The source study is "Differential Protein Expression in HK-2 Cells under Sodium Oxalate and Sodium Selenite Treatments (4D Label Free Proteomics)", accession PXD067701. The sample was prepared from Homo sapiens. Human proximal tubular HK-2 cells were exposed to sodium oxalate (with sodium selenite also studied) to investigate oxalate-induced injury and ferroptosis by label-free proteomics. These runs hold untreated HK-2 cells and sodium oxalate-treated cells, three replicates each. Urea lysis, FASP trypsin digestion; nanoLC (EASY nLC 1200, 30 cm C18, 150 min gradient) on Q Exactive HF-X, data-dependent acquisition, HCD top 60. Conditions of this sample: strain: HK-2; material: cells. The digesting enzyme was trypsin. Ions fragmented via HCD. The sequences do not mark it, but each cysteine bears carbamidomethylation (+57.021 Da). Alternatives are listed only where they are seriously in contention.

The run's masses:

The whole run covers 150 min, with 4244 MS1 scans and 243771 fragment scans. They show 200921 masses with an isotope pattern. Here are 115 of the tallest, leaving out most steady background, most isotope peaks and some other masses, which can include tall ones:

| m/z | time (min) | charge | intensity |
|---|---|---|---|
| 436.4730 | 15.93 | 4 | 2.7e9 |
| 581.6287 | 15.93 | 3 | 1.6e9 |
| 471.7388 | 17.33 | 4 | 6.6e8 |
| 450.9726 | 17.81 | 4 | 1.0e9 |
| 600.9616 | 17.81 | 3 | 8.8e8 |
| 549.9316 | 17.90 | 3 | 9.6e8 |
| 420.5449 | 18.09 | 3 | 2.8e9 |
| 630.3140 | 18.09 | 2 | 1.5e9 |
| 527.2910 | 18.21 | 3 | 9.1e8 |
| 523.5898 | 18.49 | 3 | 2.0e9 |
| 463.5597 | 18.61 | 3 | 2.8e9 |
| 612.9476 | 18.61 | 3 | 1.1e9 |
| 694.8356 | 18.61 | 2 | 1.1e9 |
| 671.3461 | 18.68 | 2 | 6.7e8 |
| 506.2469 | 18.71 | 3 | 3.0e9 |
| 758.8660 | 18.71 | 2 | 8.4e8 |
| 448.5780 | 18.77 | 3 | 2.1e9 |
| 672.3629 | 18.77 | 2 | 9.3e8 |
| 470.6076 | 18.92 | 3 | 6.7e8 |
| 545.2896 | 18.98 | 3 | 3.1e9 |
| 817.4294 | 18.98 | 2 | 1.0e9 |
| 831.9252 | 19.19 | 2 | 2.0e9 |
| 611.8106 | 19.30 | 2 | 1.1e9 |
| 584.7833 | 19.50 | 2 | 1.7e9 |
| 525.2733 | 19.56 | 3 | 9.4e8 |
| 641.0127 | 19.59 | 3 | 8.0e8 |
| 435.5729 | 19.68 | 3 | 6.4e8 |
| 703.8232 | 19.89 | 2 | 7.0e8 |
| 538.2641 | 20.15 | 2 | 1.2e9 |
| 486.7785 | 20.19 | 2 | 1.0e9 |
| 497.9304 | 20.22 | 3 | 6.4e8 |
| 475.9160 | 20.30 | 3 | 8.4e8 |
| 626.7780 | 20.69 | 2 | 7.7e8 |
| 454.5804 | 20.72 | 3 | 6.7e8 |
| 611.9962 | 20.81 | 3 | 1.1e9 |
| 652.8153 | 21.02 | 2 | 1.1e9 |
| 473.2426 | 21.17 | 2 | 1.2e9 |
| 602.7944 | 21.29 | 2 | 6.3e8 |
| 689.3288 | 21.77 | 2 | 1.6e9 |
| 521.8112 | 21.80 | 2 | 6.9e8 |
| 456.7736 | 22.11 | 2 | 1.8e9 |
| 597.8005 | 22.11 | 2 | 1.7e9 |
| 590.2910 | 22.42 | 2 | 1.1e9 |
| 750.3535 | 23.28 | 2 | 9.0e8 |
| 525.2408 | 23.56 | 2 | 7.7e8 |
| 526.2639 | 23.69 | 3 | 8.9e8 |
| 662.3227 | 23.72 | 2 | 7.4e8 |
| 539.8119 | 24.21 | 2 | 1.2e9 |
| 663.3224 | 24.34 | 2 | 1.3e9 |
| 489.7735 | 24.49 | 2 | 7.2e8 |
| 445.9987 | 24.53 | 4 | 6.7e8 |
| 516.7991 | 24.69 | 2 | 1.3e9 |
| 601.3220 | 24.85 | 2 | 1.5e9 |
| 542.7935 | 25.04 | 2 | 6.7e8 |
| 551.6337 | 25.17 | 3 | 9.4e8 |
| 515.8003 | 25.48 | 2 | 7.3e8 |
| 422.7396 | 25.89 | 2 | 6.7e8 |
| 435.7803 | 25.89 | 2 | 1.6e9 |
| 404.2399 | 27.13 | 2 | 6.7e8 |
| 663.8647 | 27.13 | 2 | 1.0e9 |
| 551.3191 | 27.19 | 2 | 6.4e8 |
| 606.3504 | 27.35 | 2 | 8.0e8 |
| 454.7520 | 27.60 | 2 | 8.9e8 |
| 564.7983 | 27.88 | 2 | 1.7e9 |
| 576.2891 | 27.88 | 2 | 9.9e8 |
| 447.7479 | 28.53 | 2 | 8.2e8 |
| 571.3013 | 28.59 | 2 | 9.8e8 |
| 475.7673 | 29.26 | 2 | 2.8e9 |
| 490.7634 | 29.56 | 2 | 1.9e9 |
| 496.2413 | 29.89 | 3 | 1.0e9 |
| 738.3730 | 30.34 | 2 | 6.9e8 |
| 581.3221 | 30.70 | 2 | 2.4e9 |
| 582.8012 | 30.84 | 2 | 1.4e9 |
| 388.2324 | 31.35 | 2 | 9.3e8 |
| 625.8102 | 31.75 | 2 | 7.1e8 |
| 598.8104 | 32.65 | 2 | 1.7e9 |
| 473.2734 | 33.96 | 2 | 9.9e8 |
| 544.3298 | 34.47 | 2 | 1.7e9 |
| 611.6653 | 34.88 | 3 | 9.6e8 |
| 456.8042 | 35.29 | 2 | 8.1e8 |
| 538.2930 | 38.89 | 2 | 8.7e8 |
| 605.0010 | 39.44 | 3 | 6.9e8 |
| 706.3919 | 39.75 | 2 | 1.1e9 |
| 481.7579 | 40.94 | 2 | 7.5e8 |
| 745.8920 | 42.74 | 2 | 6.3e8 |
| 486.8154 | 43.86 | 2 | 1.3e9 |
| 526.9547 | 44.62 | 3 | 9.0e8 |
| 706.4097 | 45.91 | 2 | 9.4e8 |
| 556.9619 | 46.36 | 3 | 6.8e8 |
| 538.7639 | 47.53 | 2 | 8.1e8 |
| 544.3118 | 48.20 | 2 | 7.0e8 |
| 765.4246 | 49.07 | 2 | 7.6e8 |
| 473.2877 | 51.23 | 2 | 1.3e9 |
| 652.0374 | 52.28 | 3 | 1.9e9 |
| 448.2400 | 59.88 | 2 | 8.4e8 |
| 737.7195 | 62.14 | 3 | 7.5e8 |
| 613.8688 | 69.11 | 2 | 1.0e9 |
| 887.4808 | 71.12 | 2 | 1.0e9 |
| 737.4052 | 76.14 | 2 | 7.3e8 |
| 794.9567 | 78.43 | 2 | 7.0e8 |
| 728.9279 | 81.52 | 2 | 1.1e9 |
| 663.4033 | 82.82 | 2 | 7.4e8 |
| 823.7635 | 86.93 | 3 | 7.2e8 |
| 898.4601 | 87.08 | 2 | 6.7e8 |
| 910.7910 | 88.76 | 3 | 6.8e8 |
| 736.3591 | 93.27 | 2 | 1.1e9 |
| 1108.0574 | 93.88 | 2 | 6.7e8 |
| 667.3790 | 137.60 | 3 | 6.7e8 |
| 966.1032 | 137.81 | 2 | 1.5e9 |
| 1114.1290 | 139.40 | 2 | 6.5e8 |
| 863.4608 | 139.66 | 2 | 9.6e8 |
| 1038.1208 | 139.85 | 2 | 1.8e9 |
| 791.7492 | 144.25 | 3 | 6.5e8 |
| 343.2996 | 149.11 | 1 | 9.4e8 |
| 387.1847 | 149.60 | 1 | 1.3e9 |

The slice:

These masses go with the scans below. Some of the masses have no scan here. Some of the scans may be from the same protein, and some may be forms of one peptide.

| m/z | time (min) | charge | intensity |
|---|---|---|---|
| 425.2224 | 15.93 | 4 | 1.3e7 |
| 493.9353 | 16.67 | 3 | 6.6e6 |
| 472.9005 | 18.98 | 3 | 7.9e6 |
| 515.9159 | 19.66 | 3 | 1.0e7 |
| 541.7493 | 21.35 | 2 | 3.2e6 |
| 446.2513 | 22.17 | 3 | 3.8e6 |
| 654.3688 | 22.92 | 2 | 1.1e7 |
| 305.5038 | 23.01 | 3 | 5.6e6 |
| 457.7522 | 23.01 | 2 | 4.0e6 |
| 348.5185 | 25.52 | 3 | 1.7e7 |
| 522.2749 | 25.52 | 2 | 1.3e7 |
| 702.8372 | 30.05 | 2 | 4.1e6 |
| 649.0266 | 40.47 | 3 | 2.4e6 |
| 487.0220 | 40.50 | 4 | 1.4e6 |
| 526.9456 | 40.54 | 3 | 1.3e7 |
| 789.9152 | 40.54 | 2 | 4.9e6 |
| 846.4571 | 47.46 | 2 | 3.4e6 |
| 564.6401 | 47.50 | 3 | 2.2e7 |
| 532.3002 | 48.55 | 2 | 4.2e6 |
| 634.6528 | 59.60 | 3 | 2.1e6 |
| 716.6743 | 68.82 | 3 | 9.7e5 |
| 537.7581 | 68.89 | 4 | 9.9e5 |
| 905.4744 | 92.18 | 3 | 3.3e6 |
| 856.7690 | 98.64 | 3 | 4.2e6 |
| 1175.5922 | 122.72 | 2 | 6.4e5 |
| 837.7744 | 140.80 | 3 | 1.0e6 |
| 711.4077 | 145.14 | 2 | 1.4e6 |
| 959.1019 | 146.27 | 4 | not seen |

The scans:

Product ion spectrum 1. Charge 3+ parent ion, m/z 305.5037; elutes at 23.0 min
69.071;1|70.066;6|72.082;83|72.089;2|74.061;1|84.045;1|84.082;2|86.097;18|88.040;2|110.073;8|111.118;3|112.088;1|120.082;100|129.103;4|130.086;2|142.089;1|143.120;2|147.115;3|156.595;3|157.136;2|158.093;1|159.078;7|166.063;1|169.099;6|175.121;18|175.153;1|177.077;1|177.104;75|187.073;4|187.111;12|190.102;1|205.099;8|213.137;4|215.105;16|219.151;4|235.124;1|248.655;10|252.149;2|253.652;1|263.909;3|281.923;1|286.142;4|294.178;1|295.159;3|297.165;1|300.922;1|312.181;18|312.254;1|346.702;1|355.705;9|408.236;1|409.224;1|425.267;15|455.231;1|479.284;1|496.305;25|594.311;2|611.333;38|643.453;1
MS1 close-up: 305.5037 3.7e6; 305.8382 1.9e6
Peak labels: 72.082 imm V, 86.097 imm L/I, 88.040 imm D, 110.073 imm H, 112.088 imm R-NH3, 120.082 imm F, 156.595 y2(2+), 158.093 y1-NH3, 159.078 int DA-CO, 175.121 y1, 177.104 a2, 187.073 int DA, 187.111 int VD-CO, 205.099 b2, 213.137 y3(2+), 215.105 int VD, 248.655 y4(2+), 286.142 int VDA, 297.165 y5-H2O(2+), 312.181 y2, 346.702 y6-H2O(2+), 355.705 y6(2+), 408.236 y3-NH3, 425.267 y3, 496.305 y4, 594.311 y5-NH3, 611.333 y5
Rank 1: GFVDALHR
Est. probability: 0.99
Competing matches: -

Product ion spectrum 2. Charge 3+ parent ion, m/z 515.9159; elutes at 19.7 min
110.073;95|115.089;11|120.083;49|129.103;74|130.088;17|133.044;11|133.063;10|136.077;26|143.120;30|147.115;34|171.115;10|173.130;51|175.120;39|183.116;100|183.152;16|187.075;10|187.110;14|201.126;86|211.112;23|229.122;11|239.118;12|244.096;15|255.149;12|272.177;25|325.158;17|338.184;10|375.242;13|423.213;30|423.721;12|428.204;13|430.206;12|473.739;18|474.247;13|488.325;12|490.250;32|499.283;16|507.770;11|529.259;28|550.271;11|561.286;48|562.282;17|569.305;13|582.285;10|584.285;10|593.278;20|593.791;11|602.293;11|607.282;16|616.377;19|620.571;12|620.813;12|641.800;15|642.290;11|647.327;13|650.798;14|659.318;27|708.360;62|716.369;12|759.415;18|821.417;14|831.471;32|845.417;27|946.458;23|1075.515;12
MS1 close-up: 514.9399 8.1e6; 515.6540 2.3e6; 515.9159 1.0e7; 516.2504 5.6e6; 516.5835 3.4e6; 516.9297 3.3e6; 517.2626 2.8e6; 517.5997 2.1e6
Peak labels: 110.073 imm H, 120.083 imm F, 175.120 y1, 201.126 a2, 211.112 b2-H2O, 229.122 b2, 255.149 y2-NH3, 272.177 y2, 325.158 b3-H2O, 423.213 y7(2+), 473.739 y8(2+), 490.250 y4, 529.259 y9-NH3(2+), 561.286 y5, 593.278 y10-H2O(2+), 602.293 y10(2+), 650.798 y11-NH3(2+), 659.318 y11(2+), 708.360 y6, 845.417 y7, 946.458 y8
Rank 1: EVNEQTHFASMPR
Est. probability: 0.99
Competing matches: -

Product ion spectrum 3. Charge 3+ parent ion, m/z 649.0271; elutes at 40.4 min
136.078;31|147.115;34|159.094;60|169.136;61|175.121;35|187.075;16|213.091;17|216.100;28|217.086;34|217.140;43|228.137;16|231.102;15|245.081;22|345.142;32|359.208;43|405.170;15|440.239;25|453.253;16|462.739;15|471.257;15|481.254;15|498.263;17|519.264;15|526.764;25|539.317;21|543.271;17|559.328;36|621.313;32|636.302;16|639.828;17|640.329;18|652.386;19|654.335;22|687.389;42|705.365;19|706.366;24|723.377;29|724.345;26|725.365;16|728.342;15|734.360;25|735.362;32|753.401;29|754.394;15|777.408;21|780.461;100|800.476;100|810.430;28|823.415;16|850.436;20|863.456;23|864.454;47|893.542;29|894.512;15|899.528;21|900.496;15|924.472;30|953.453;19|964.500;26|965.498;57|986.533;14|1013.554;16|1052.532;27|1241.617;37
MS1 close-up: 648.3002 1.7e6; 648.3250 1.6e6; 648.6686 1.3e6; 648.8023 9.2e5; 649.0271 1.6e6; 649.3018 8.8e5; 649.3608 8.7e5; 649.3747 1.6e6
Peak labels: 175.121 y1, 440.239 y3, 462.739 b9(2+), 526.764 b10(2+), 539.317 y4, 636.302 b6-H2O, 652.386 y5, 654.335 b6, 723.377 y14-H2O(2+), 753.401 b7, 780.461 y7, 810.430 b8, 893.542 y8, 924.472 b9, 1052.532 b10
Rank 1: RPLDDGVGNQLGALVHQR
Est. probability: 0.90
Competing matches: -

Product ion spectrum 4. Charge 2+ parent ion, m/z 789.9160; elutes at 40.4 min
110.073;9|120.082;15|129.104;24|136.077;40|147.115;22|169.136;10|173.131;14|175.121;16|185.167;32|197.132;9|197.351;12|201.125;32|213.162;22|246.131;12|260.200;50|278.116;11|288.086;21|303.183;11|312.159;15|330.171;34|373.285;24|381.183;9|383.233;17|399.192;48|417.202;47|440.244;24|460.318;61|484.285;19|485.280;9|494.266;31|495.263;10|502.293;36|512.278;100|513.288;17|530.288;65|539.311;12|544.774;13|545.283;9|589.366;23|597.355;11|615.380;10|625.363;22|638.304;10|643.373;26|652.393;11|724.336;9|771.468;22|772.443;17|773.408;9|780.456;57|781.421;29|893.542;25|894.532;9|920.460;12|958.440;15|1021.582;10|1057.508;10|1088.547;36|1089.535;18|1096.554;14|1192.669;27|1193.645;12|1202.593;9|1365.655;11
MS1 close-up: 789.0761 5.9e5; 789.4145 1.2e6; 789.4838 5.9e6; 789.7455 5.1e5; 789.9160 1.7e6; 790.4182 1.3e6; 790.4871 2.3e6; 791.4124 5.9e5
Relative to scan 3, this peptide measures about 366.24 Da lighter. Recurring here: that scan's y1, y3, y4, y5, y7 and y8. Moved by the same mass: scan 3's b6 to 288.086 (b3 here).
Peak labels: 110.073 imm H, 175.121 y1, 288.086 b3, 303.183 y2, 440.244 y3, 539.311 y4, 652.393 y5, 780.456 y7, 893.542 y8, 1192.669 y11
Rank 1: DDGVGNQLGALVHQR
Est. probability: 0.99
Competing matches: -

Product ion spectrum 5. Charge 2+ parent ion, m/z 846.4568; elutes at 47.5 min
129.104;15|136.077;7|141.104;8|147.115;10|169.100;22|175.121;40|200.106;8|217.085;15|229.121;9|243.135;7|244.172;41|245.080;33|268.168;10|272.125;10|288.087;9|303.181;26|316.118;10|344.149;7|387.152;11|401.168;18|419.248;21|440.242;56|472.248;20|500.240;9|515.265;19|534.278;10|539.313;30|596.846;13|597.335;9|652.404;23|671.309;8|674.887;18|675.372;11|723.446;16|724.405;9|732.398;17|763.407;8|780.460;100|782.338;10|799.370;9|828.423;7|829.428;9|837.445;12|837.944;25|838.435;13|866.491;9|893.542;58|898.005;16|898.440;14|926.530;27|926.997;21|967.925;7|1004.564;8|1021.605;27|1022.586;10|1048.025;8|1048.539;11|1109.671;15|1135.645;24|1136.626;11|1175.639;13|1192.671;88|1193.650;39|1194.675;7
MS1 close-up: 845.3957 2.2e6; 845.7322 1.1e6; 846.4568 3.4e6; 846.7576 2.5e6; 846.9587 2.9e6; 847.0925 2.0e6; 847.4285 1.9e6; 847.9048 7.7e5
Against scan 4, the neutral mass is about 113.08 Da heavier. The peaks in common include that scan's y1, y2, y3, y4, y5, y7, y8 and y11. Moved by the same mass: that scan's b3 to 401.168 (b4 here).
Peak labels: 175.121 y1, 229.121 b2, 272.125 int DGV, 288.087 int DDG, 303.181 y2, 344.149 b3, 401.168 b4, 440.242 y3, 472.248 a5, 500.240 b5, 539.313 y4, 596.846 y11(2+), 652.404 y5, 671.309 b7, 674.887 y13(2+), 723.446 y6, 732.398 y14(2+), 780.460 y7, 782.338 b8-NH3, 799.370 b8, 837.445 p-H2O(2+), 837.944 p-NH3(2+), 893.542 y8, 1004.564 y9-NH3, 1021.605 y9, 1135.645 y10, 1175.639 y11-NH3, 1192.671 y11
Rank 1: LDDGVGNQLGALVHQR
Est. probability: 0.99
Competing matches: -

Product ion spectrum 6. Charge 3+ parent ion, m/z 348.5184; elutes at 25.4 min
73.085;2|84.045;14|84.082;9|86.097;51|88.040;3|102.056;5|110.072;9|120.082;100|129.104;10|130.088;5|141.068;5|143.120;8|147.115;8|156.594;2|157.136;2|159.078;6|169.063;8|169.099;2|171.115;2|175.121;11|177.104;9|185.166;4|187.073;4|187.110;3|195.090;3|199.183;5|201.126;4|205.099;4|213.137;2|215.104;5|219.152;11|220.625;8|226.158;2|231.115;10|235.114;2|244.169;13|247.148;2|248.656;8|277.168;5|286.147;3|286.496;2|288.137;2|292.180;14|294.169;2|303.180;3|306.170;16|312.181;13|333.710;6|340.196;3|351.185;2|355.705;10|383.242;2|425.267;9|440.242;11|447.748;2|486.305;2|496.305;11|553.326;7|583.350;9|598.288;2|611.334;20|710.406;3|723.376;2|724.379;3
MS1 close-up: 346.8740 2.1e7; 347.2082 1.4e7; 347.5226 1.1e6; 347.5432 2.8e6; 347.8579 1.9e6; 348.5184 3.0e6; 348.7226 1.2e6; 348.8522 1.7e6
Compared with scan 1, the neutral mass is about 129.04 Da heavier. Recurring here: scan 1's y2, y2(2+), y3, y3(2+), y4, y4(2+), y5 and y6(2+).
Peak labels: 84.045 imm E-H2O, 86.097 imm L/I, 88.040 imm D, 102.056 a1, 110.072 imm H, 120.082 imm F, 156.594 y2(2+), 159.078 a2, 169.063 b2-H2O, 175.121 y1, 177.104 int GF-CO, 187.073 b2, 187.110 int VD-CO, 205.099 int GF, 213.137 y3(2+), 215.104 int VD, 219.152 int FV-CO, 247.148 int FV, 248.656 y4(2+), 286.496 y7(3+), 294.169 y2-H2O, 306.170 y5(2+), 312.181 y2, 355.705 y6(2+), 425.267 y3, 496.305 y4, 611.334 y5, 710.406 y6
Rank 1: EGFVDALHR
Est. probability: 0.99
Competing matches: -

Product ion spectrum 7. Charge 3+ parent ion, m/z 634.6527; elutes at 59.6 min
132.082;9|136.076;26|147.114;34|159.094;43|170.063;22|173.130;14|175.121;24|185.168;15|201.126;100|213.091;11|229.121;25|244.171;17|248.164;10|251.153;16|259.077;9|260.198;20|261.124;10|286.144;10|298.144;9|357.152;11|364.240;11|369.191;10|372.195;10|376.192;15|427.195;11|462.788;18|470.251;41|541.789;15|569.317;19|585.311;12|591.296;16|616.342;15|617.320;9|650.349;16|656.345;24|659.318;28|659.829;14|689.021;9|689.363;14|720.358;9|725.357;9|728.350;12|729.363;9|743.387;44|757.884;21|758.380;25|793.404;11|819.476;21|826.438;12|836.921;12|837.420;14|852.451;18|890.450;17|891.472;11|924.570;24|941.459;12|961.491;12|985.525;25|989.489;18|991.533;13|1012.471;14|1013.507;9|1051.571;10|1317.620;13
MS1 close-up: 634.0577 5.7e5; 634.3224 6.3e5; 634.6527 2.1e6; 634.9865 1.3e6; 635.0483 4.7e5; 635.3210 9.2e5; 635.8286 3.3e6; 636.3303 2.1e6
Peak labels: 159.094 imm W, 175.121 y1, 286.144 int PTS, 372.195 y7(2+), 470.251 y4, 569.317 y5, 585.311 b5, 656.345 y6, 659.318 y13(2+), 725.357 y7-H2O, 743.387 y7, 890.450 y8, 941.459 b9, 961.491 y9, 1012.471 b10, 1317.620 y13
Rank 1: WPTSLPSGDAFSSVGTHR
Est. probability: 0.90
Competing matches: -

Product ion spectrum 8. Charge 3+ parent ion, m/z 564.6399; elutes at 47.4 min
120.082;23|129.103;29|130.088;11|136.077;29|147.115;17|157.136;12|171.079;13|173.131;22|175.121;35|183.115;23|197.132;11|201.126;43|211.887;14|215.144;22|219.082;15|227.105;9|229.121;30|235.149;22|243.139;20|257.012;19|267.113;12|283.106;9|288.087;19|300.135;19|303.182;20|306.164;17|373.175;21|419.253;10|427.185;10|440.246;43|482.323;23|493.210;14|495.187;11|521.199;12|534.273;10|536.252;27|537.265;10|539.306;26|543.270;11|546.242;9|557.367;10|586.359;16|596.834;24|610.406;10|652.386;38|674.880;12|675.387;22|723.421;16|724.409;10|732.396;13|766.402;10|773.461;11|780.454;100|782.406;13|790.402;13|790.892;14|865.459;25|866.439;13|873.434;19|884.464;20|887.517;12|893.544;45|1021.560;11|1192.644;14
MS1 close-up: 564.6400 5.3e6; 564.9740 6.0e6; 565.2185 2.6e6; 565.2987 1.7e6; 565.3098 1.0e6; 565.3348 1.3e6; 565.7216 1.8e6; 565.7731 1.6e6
The same neutral mass as scan 5, at another charge and at about the same time. Recurring here: that scan's y2, y3, y4, y7, y8, y11(2+), y13(2+) and y14(2+).
Peak labels: 175.121 y1, 201.126 a2, 229.121 b2, 288.087 int DDG, 303.182 y2, 440.246 y3, 539.306 y4, 596.834 y11(2+), 652.386 y5, 674.880 y13(2+), 723.421 y6, 732.396 y14(2+), 780.454 y7, 893.544 y8, 1192.644 y11
Rank 1: LDDGVGNQLGALVHQR
Est. probability: 0.99
Competing matches: -

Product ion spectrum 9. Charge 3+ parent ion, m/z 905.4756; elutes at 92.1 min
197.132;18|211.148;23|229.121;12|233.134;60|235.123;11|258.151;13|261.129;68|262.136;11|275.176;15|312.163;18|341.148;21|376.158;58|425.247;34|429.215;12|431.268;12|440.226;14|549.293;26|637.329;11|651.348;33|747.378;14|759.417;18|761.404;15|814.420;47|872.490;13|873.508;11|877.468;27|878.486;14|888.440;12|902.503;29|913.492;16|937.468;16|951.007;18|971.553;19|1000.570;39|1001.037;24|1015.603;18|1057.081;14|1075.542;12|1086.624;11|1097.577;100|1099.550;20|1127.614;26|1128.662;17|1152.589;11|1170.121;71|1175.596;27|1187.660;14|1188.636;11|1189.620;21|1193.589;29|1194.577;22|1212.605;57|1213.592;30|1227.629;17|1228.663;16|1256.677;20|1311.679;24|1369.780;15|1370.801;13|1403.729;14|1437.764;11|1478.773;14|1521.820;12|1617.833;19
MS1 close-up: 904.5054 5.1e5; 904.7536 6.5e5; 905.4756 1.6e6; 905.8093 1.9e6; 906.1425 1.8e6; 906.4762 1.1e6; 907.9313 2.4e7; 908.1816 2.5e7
Peak labels: 229.121 b2, 258.151 y2-NH3, 275.176 y2, 425.247 int PLVD, 431.268 y4, 549.293 y10(2+), 651.348 y6, 761.404 y14(2+), 814.420 y7, 872.490 b8-H2O, 913.492 y8, 951.007 b18(2+), 1097.577 y10, 1175.596 b11-H2O, 1193.589 b11, 1194.577 y11-H2O, 1212.605 y11, 1311.679 y12, 1403.729 b13, 1521.820 y14, 1617.833 b15
Rank 1: IDSIPHLNN(+0.98)STPLVDPSVYGYGVQK
Est. probability: 0.45
Competing matches: IDSIPHLN(+0.98)NSTPLVDPSVYGYGVQK - 0.40; something unlisted - 0.15
Same sequence; the site is what is uncertain.

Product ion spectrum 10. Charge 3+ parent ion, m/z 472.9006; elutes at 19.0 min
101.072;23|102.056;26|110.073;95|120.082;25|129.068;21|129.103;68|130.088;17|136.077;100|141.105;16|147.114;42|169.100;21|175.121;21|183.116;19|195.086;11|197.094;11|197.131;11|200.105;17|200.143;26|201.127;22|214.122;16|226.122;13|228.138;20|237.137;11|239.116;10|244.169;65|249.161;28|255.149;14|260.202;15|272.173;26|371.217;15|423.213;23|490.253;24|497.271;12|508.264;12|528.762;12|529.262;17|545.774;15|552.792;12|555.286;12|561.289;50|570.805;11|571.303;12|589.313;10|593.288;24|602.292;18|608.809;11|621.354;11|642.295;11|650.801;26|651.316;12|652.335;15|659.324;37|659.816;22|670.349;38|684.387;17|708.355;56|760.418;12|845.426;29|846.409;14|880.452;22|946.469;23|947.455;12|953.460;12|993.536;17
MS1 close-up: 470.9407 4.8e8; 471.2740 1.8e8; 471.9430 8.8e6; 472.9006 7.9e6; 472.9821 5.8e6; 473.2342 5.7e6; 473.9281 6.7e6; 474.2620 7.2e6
Relative to scan 2, this peptide measures about 129.05 Da lighter. Shared peaks include scan 2's y2, y4, y5, y6, y7, y7(2+), y8 and y10(2+).
Peak labels: 101.072 imm Q, 102.056 imm E, 110.073 imm H, 120.082 imm F, 175.121 y1, 197.094 b2-NH3, 214.122 b2, 255.149 y2-NH3, 272.173 y2, 423.213 y7(2+), 490.253 y4, 528.762 y9-H2O(2+), 529.262 y9-NH3(2+), 561.289 y5, 593.288 y10-H2O(2+), 602.292 y10(2+), 650.801 y11-NH3(2+), 708.355 y6, 845.426 y7, 946.469 y8
Rank 1: VNEQTHFASMPR
Est. probability: 0.99
Competing matches: -

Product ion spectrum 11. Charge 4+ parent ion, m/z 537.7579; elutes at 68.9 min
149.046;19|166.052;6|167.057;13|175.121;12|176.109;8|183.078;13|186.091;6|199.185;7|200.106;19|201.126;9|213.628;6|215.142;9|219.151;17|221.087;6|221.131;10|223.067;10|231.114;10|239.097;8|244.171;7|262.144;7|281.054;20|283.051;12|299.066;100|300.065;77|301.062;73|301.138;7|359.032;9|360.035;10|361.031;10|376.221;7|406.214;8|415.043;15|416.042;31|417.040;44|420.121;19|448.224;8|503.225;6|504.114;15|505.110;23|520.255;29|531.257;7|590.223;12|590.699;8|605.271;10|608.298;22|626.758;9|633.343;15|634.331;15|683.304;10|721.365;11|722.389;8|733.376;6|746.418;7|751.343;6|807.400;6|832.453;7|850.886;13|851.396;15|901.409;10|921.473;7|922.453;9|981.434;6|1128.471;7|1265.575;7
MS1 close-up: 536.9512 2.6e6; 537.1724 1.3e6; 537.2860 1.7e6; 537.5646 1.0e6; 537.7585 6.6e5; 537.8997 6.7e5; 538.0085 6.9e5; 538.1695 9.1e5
Peak labels: 183.078 b2-NH3, 200.106 b2, 262.144 y2, 448.224 b4, 751.343 y11(2+), 850.886 b14(2+), 901.409 y14(2+), 981.434 y7, 1128.471 y8, 1265.575 y9
Rank 1: AQFTAQVHHFMELCWDK
Est. probability: 0.90
Competing matches: -

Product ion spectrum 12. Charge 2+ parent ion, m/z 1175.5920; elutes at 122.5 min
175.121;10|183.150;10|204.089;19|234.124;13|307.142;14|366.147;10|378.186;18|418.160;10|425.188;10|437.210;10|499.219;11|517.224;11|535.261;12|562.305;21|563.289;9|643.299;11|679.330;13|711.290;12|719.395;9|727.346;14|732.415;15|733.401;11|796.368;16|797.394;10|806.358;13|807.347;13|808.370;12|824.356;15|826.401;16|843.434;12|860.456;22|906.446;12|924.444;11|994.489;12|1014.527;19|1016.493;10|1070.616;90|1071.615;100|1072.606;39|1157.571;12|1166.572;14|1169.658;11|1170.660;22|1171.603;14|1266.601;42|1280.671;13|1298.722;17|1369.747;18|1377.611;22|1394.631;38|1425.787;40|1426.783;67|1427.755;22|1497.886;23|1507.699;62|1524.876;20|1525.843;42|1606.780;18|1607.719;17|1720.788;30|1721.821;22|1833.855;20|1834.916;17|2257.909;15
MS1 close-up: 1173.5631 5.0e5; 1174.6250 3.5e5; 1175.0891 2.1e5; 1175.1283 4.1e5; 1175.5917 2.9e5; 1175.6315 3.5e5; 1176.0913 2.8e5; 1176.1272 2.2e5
Peak labels: 175.121 y1, 418.160 b4, 437.210 y3, 499.219 b5-H2O, 517.224 b5, 679.330 y5, 826.401 b8-NH3, 843.434 b8, 994.489 y8, 1166.572 p-H2O(2+), 1266.601 y11, 1377.611 y12-NH3, 1394.631 y12, 1507.699 y13, 1606.780 y14
Rank 1: SSNEVLNVIQGNTTVDELMMR
Est. probability: 0.90
Competing matches: -

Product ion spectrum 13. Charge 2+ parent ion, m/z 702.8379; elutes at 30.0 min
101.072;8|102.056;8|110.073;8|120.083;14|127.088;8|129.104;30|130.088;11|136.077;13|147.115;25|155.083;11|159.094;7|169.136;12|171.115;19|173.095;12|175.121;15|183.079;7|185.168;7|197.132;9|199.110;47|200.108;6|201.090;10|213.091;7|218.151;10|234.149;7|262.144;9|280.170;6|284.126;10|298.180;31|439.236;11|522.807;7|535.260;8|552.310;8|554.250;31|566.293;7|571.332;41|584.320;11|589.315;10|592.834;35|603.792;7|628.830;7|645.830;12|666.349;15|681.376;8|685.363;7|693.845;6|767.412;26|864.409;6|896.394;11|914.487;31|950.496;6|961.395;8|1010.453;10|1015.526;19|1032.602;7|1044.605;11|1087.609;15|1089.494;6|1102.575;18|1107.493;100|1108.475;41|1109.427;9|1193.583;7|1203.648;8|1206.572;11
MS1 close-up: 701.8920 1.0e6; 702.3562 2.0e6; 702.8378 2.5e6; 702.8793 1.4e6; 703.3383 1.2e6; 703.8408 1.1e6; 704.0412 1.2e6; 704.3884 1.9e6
Peak labels: 102.056 imm E, 129.104 y1-H2O, 130.088 y1-NH3, 147.115 y1, 159.094 imm W, 171.115 a2, 199.110 b2, 262.144 y2, 280.170 b3-H2O, 298.180 b3, 535.260 y4, 554.250 y9(2+), 896.394 y7, 1107.493 y9, 1206.572 y10
Rank 1: TPVPNTEMSWDK
Est. probability: 0.99
Competing matches: -

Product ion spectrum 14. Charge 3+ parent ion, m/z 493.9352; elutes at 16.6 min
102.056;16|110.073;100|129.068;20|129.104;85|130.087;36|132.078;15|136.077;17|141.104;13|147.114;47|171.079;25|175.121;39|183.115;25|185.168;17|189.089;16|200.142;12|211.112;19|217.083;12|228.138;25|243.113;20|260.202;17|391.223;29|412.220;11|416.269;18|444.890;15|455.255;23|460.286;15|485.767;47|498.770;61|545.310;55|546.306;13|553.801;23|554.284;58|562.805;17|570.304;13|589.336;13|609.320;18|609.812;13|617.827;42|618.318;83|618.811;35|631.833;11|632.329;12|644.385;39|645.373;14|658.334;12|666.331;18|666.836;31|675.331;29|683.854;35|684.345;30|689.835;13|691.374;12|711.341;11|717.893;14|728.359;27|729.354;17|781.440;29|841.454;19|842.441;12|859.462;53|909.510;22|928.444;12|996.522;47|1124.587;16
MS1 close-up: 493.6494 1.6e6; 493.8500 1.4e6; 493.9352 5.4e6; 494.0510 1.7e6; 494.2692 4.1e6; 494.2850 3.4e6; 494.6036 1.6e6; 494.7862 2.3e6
Peak labels: 102.056 imm E, 110.073 imm H, 129.068 int GA, 175.121 y1, 200.142 a2, 211.112 b2-NH3, 228.138 b2, 243.113 int NQ, 391.223 y6(2+), 416.269 y3, 455.255 y8(2+), 498.770 y9(2+), 545.310 y4, 553.801 y10-H2O(2+), 554.284 y10-NH3(2+), 562.805 y10(2+), 617.827 y11-H2O(2+), 618.318 y11-NH3(2+), 644.385 y5, 675.331 y12-NH3(2+), 683.854 y12(2+), 781.440 y6, 909.510 y8, 996.522 y9, 1124.587 y10
Rank 1: INQQSGAHVELQR
Est. probability: 0.99
Competing matches: -

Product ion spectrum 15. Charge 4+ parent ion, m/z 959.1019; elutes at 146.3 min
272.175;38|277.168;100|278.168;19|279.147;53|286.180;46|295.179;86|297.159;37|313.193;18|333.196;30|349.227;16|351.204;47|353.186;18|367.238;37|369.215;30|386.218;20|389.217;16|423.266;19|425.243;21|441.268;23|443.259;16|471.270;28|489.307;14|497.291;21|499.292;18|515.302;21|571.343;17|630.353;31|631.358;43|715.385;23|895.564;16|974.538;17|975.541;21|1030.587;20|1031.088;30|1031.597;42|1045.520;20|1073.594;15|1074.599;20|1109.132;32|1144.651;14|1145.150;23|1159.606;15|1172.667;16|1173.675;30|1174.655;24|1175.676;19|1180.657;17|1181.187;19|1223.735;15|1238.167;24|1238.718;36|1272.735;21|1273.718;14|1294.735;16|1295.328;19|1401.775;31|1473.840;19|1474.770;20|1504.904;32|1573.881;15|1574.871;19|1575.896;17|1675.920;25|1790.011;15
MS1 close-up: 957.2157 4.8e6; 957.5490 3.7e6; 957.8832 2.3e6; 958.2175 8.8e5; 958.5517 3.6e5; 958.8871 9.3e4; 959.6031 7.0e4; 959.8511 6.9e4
Peak labels: none made
Rank 1: none found

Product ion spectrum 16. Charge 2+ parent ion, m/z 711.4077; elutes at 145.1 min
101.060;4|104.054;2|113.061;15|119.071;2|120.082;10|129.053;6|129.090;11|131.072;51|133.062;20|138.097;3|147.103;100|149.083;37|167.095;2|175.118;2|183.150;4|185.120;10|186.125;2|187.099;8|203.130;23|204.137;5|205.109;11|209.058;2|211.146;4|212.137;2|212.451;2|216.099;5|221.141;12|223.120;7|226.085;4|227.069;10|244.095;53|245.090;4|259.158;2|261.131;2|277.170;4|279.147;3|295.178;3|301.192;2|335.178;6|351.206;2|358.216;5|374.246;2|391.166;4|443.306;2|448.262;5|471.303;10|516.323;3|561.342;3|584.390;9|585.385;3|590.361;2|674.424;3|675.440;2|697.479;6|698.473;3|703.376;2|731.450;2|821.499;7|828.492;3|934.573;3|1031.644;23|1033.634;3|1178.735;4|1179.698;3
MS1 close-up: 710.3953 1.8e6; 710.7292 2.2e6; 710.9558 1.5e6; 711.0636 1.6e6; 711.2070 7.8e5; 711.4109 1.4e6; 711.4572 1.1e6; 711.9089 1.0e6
Peak labels: 104.054 imm M, 120.082 imm F, 186.125 y2-H2O, 204.137 y2, 216.099 a2, 226.085 b2-H2O, 227.069 b2-NH3, 244.095 b2, 335.178 y3, 358.216 int FPL, 374.246 int LFL, 391.166 b3, 448.262 y4, 471.303 int PLFL, 516.323 y9(2+), 561.342 y5, 584.390 int PLFLI, 674.424 y6, 821.499 y7, 934.573 y8, 1031.644 y9
Rank 1: DQFPLFLIIMGK
Est. probability: 0.99
Competing matches: -

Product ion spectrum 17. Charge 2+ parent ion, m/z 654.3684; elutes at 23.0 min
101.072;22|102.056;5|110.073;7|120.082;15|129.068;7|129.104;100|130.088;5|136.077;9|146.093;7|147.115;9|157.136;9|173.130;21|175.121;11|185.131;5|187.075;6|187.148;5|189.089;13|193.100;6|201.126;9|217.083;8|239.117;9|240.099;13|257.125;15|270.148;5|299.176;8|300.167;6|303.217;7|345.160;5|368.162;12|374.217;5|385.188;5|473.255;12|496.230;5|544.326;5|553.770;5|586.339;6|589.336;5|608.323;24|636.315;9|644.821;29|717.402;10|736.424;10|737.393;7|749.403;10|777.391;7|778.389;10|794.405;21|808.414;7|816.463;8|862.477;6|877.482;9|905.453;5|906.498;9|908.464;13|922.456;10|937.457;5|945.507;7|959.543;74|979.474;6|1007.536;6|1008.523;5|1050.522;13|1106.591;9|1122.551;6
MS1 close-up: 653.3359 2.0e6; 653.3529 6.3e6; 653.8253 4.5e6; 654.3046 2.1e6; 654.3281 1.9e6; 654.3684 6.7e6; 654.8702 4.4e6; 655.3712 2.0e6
Peak labels: none made
Rank 1: no confident match

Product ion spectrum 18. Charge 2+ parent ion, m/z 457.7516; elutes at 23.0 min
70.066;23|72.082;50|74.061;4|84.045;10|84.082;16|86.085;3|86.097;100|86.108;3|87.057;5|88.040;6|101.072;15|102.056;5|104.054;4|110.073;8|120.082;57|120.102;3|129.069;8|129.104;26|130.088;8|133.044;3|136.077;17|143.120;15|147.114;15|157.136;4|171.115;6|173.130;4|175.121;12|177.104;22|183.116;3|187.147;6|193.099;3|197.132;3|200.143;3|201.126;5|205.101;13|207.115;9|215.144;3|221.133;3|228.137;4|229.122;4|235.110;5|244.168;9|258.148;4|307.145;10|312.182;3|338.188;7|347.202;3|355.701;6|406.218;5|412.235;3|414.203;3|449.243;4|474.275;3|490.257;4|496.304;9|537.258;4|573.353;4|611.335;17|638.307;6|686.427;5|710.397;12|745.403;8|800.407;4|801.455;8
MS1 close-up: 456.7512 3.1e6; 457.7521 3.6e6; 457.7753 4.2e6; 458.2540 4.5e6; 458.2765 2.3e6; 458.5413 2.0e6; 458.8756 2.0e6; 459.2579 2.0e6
The same neutral mass as scan 1, in a different charge state and at about the same time. Recurring here: that scan's b2, y1, y2, y4, y5 and y6(2+).
Peak labels: 72.082 imm V, 86.097 imm L/I, 88.040 imm D, 110.073 imm H, 120.082 imm F, 175.121 y1, 177.104 a2, 205.101 b2, 312.182 y2, 355.701 y6(2+), 449.243 p-NH3(2+), 496.304 y4, 611.335 y5, 710.397 y6
Rank 1: GFVDALHR
Est. probability: 0.60
Competing matches: something unlisted - 0.40

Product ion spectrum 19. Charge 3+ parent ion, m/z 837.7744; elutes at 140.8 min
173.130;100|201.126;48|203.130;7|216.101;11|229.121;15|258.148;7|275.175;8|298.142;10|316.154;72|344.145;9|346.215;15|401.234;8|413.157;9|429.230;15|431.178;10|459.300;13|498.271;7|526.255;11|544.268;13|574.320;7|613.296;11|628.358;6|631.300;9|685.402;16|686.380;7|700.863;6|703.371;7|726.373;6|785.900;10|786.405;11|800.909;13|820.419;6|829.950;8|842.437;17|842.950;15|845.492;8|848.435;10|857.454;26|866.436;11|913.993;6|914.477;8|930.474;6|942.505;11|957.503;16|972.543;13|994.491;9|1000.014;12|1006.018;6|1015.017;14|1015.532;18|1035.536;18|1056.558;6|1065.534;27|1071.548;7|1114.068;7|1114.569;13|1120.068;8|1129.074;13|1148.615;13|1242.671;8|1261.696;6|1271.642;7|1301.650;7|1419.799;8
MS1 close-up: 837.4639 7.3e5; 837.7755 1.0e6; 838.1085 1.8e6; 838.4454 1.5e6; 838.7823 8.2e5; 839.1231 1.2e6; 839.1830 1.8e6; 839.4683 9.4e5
Peak labels: 429.230 y7(2+), 726.373 b7, 857.454 y7, 866.436 b9-H2O, 914.477 y8, 1114.569 y10, 1242.671 y11
Rank 1: AELVQGQSAPVGMKAEGFVDALHR picked at isotope +1
Est. probability: 0.45
Competing matches: something unlisted - 0.55

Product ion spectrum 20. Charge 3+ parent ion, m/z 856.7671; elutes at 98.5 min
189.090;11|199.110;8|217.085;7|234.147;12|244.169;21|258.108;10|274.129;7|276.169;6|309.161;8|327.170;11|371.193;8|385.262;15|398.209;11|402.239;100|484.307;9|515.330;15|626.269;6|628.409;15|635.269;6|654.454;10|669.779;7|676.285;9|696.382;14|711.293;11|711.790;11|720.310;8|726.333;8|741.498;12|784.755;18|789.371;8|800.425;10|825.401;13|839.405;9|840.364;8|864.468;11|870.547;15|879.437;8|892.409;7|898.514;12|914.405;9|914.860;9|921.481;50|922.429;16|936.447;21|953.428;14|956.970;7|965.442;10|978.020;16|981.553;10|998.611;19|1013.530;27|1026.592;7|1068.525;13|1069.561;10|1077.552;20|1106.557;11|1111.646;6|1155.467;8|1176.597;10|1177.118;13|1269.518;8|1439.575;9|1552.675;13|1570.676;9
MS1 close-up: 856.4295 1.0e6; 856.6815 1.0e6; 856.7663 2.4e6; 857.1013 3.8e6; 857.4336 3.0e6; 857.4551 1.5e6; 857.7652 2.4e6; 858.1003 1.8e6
Peak labels: 234.147 y2, 402.239 y4, 515.330 y5, 626.269 b12-H2O(2+), 628.409 y6, 635.269 b12(2+), 669.779 b13-H2O(2+), 720.310 b14-H2O(2+), 741.498 y7, 870.547 y8, 914.405 b17(2+), 953.428 b9, 981.553 y9-NH3, 998.611 y9, 1155.467 b11, 1269.518 b12, 1439.575 b14-H2O, 1552.675 b15-H2O, 1570.676 b15
Rank 1: N(+0.98)GPGFHNDIDSNSTIQEILIPASK
Est. probability: 0.80
Competing matches: NGPGFHN(+0.98)DIDSNSTIQEILIPASK - 0.05; something unlisted - 0.15
Same sequence; the site is what is uncertain.

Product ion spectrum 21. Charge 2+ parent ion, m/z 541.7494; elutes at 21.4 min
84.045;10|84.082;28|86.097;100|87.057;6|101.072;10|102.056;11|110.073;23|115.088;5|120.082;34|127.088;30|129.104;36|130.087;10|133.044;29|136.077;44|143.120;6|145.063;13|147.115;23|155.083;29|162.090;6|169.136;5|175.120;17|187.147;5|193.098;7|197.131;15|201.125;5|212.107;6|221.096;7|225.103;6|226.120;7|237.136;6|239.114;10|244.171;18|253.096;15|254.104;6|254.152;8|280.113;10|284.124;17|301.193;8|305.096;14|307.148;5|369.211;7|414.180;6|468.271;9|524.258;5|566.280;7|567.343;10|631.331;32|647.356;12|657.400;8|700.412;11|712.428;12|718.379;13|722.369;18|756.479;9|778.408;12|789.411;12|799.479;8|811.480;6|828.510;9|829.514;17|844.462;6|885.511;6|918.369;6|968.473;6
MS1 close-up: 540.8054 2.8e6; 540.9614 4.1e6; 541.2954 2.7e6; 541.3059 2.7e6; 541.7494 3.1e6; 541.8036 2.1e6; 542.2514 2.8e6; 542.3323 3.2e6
Peak labels: 84.082 imm K-NH3, 87.057 imm N, 120.082 imm F, 129.104 y1-H2O, 130.087 y1-NH3, 133.044 imm C(cam), 145.063 b2, 147.115 y1, 201.125 y2-NH3, 305.096 b3, 631.331 y6, 918.369 b9-H2O
Rank 1: SGCFPNMAAK
Est. probability: 0.50
Competing matches: something unlisted - 0.50

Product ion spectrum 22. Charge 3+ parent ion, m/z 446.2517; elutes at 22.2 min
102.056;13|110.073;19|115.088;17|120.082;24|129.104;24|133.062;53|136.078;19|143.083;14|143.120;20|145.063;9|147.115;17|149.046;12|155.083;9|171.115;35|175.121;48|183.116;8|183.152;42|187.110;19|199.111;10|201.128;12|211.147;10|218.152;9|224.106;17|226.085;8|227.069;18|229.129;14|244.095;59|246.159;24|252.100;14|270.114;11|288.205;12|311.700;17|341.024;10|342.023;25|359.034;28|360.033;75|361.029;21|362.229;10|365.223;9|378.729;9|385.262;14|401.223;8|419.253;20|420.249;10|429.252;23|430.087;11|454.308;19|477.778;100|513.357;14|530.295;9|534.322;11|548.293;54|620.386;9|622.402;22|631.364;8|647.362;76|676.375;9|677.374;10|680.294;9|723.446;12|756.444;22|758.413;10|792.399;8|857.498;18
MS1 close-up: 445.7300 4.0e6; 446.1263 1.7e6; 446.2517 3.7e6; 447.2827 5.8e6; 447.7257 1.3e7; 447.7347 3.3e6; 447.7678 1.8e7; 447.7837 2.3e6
Peak labels: 145.063 a2, 175.121 y1, 244.095 int GAD, 252.100 b3-H2O, 270.114 b3, 288.205 y2, 365.223 int GPLP, 378.729 y7(2+), 385.262 y3, 420.249 y8-H2O(2+), 429.252 y8(2+), 477.778 y9(2+), 513.357 y4, 534.322 y10(2+), 756.444 y7, 857.498 y8
Rank 1: DGPLPTGADKPLR
Est. probability: 0.99
Competing matches: -

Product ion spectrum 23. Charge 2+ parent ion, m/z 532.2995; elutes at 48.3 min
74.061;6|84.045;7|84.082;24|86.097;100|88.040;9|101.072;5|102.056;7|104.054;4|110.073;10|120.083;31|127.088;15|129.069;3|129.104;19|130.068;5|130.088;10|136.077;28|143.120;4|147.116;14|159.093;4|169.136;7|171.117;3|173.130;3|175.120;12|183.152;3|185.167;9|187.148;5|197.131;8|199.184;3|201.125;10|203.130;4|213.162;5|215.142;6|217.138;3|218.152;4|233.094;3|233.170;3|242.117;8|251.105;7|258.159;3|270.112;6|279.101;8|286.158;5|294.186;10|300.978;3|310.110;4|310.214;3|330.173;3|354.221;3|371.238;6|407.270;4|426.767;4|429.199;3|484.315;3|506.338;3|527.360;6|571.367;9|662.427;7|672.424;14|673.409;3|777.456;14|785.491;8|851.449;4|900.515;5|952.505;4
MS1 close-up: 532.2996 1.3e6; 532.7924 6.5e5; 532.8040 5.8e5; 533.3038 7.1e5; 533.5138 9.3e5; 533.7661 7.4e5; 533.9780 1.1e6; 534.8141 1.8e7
Peak labels: 74.061 imm T, 86.097 imm L/I, 88.040 imm D, 136.077 imm Y, 175.120 y1, 251.105 a2, 279.101 b2, 310.214 int IPV, 371.238 y3, 484.315 y4, 571.367 y5, 785.491 y7, 900.515 y8
Rank 1: YDLTSIPVR
Est. probability: 0.75
Competing matches: something unlisted - 0.25

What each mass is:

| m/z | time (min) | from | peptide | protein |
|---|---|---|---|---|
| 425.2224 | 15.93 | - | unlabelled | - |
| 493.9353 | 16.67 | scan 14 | INQQSGAHVELQR | FUBP3 |
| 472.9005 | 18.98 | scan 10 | VNEQTHFASMPR | NKRF |
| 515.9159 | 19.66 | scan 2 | EVNEQTHFASMPR | NKRF |
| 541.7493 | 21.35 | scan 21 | SGCFPNMAAK (only a guess) | FUBP3, if the peptide is right |
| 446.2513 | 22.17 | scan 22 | DGPLPTGADKPLR | FUBP3 |
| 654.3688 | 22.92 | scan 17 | unlabelled | - |
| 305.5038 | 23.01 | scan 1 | GFVDALHR | FUBP3 |
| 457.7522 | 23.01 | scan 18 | GFVDALHR (uncertain) | FUBP3, if the peptide is right |
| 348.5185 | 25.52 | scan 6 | EGFVDALHR | FUBP3 |
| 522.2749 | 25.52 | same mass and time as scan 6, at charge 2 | EGFVDALHR | FUBP3 |
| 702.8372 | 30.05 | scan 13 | TPVPNTEMSWDK | LACTB |
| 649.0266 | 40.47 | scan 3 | RPLDDGVGNQLGALVHQR | FUBP3 |
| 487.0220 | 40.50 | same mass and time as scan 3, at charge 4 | RPLDDGVGNQLGALVHQR | FUBP3 |
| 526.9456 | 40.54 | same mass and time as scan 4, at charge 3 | DDGVGNQLGALVHQR | FUBP3 |
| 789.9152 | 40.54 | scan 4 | DDGVGNQLGALVHQR | FUBP3 |
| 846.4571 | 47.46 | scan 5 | LDDGVGNQLGALVHQR | FUBP3 |
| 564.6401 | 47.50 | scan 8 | LDDGVGNQLGALVHQR | FUBP3 |
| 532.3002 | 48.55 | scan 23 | YDLTSIPVR (uncertain) | FAF1, if the peptide is right |
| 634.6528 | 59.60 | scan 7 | WPTSLPSGDAFSSVGTHR | CERT1 |
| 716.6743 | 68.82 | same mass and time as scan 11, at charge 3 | AQFTAQVHHFMELCWDK | TIMM8B |
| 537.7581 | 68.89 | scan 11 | AQFTAQVHHFMELCWDK | TIMM8B |
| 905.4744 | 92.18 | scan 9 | IDSIPHLNN(+0.98)STPLVDPSVYGYGVQK (site uncertain) | FUBP3 |
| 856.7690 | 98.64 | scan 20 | N(+0.98)GPGFHNDIDSNSTIQEILIPASK (site uncertain) | FUBP3 |
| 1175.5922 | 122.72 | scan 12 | SSNEVLNVIQGNTTVDELMMR | FAF1 |
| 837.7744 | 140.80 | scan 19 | AELVQGQSAPVGMKAEGFVDALHR picked at isotope +1 (only a guess) | FUBP3, if the peptide is right |
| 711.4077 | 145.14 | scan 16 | DQFPLFLIIMGK | FAF1 |
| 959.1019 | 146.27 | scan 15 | unlabelled | - |

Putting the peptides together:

- Scans 1, 3, 4, 5, 6, 8, 9, 14, 20 and 22: 9 peptides of Far upstream element-binding protein 3 (FUBP3, Q96I24). These scans cover residues 17-25, 33-75, 150-173, 201-213 and 380-392 of its 572 residues. Scans 18, 19 and 21 may belong here too.
- Scans 2 and 10: 2 peptides of NF-kappa-B-repressing factor (NKRF, O15226). These scans cover residues 82-94 of its 690 residues.
- Scans 12 and 16: 2 peptides of FAS-associated factor 1 (FAF1, Q9UNN5). These scans cover residues 446-457 and 459-479 of its 650 residues. Scan 23 may belong here too.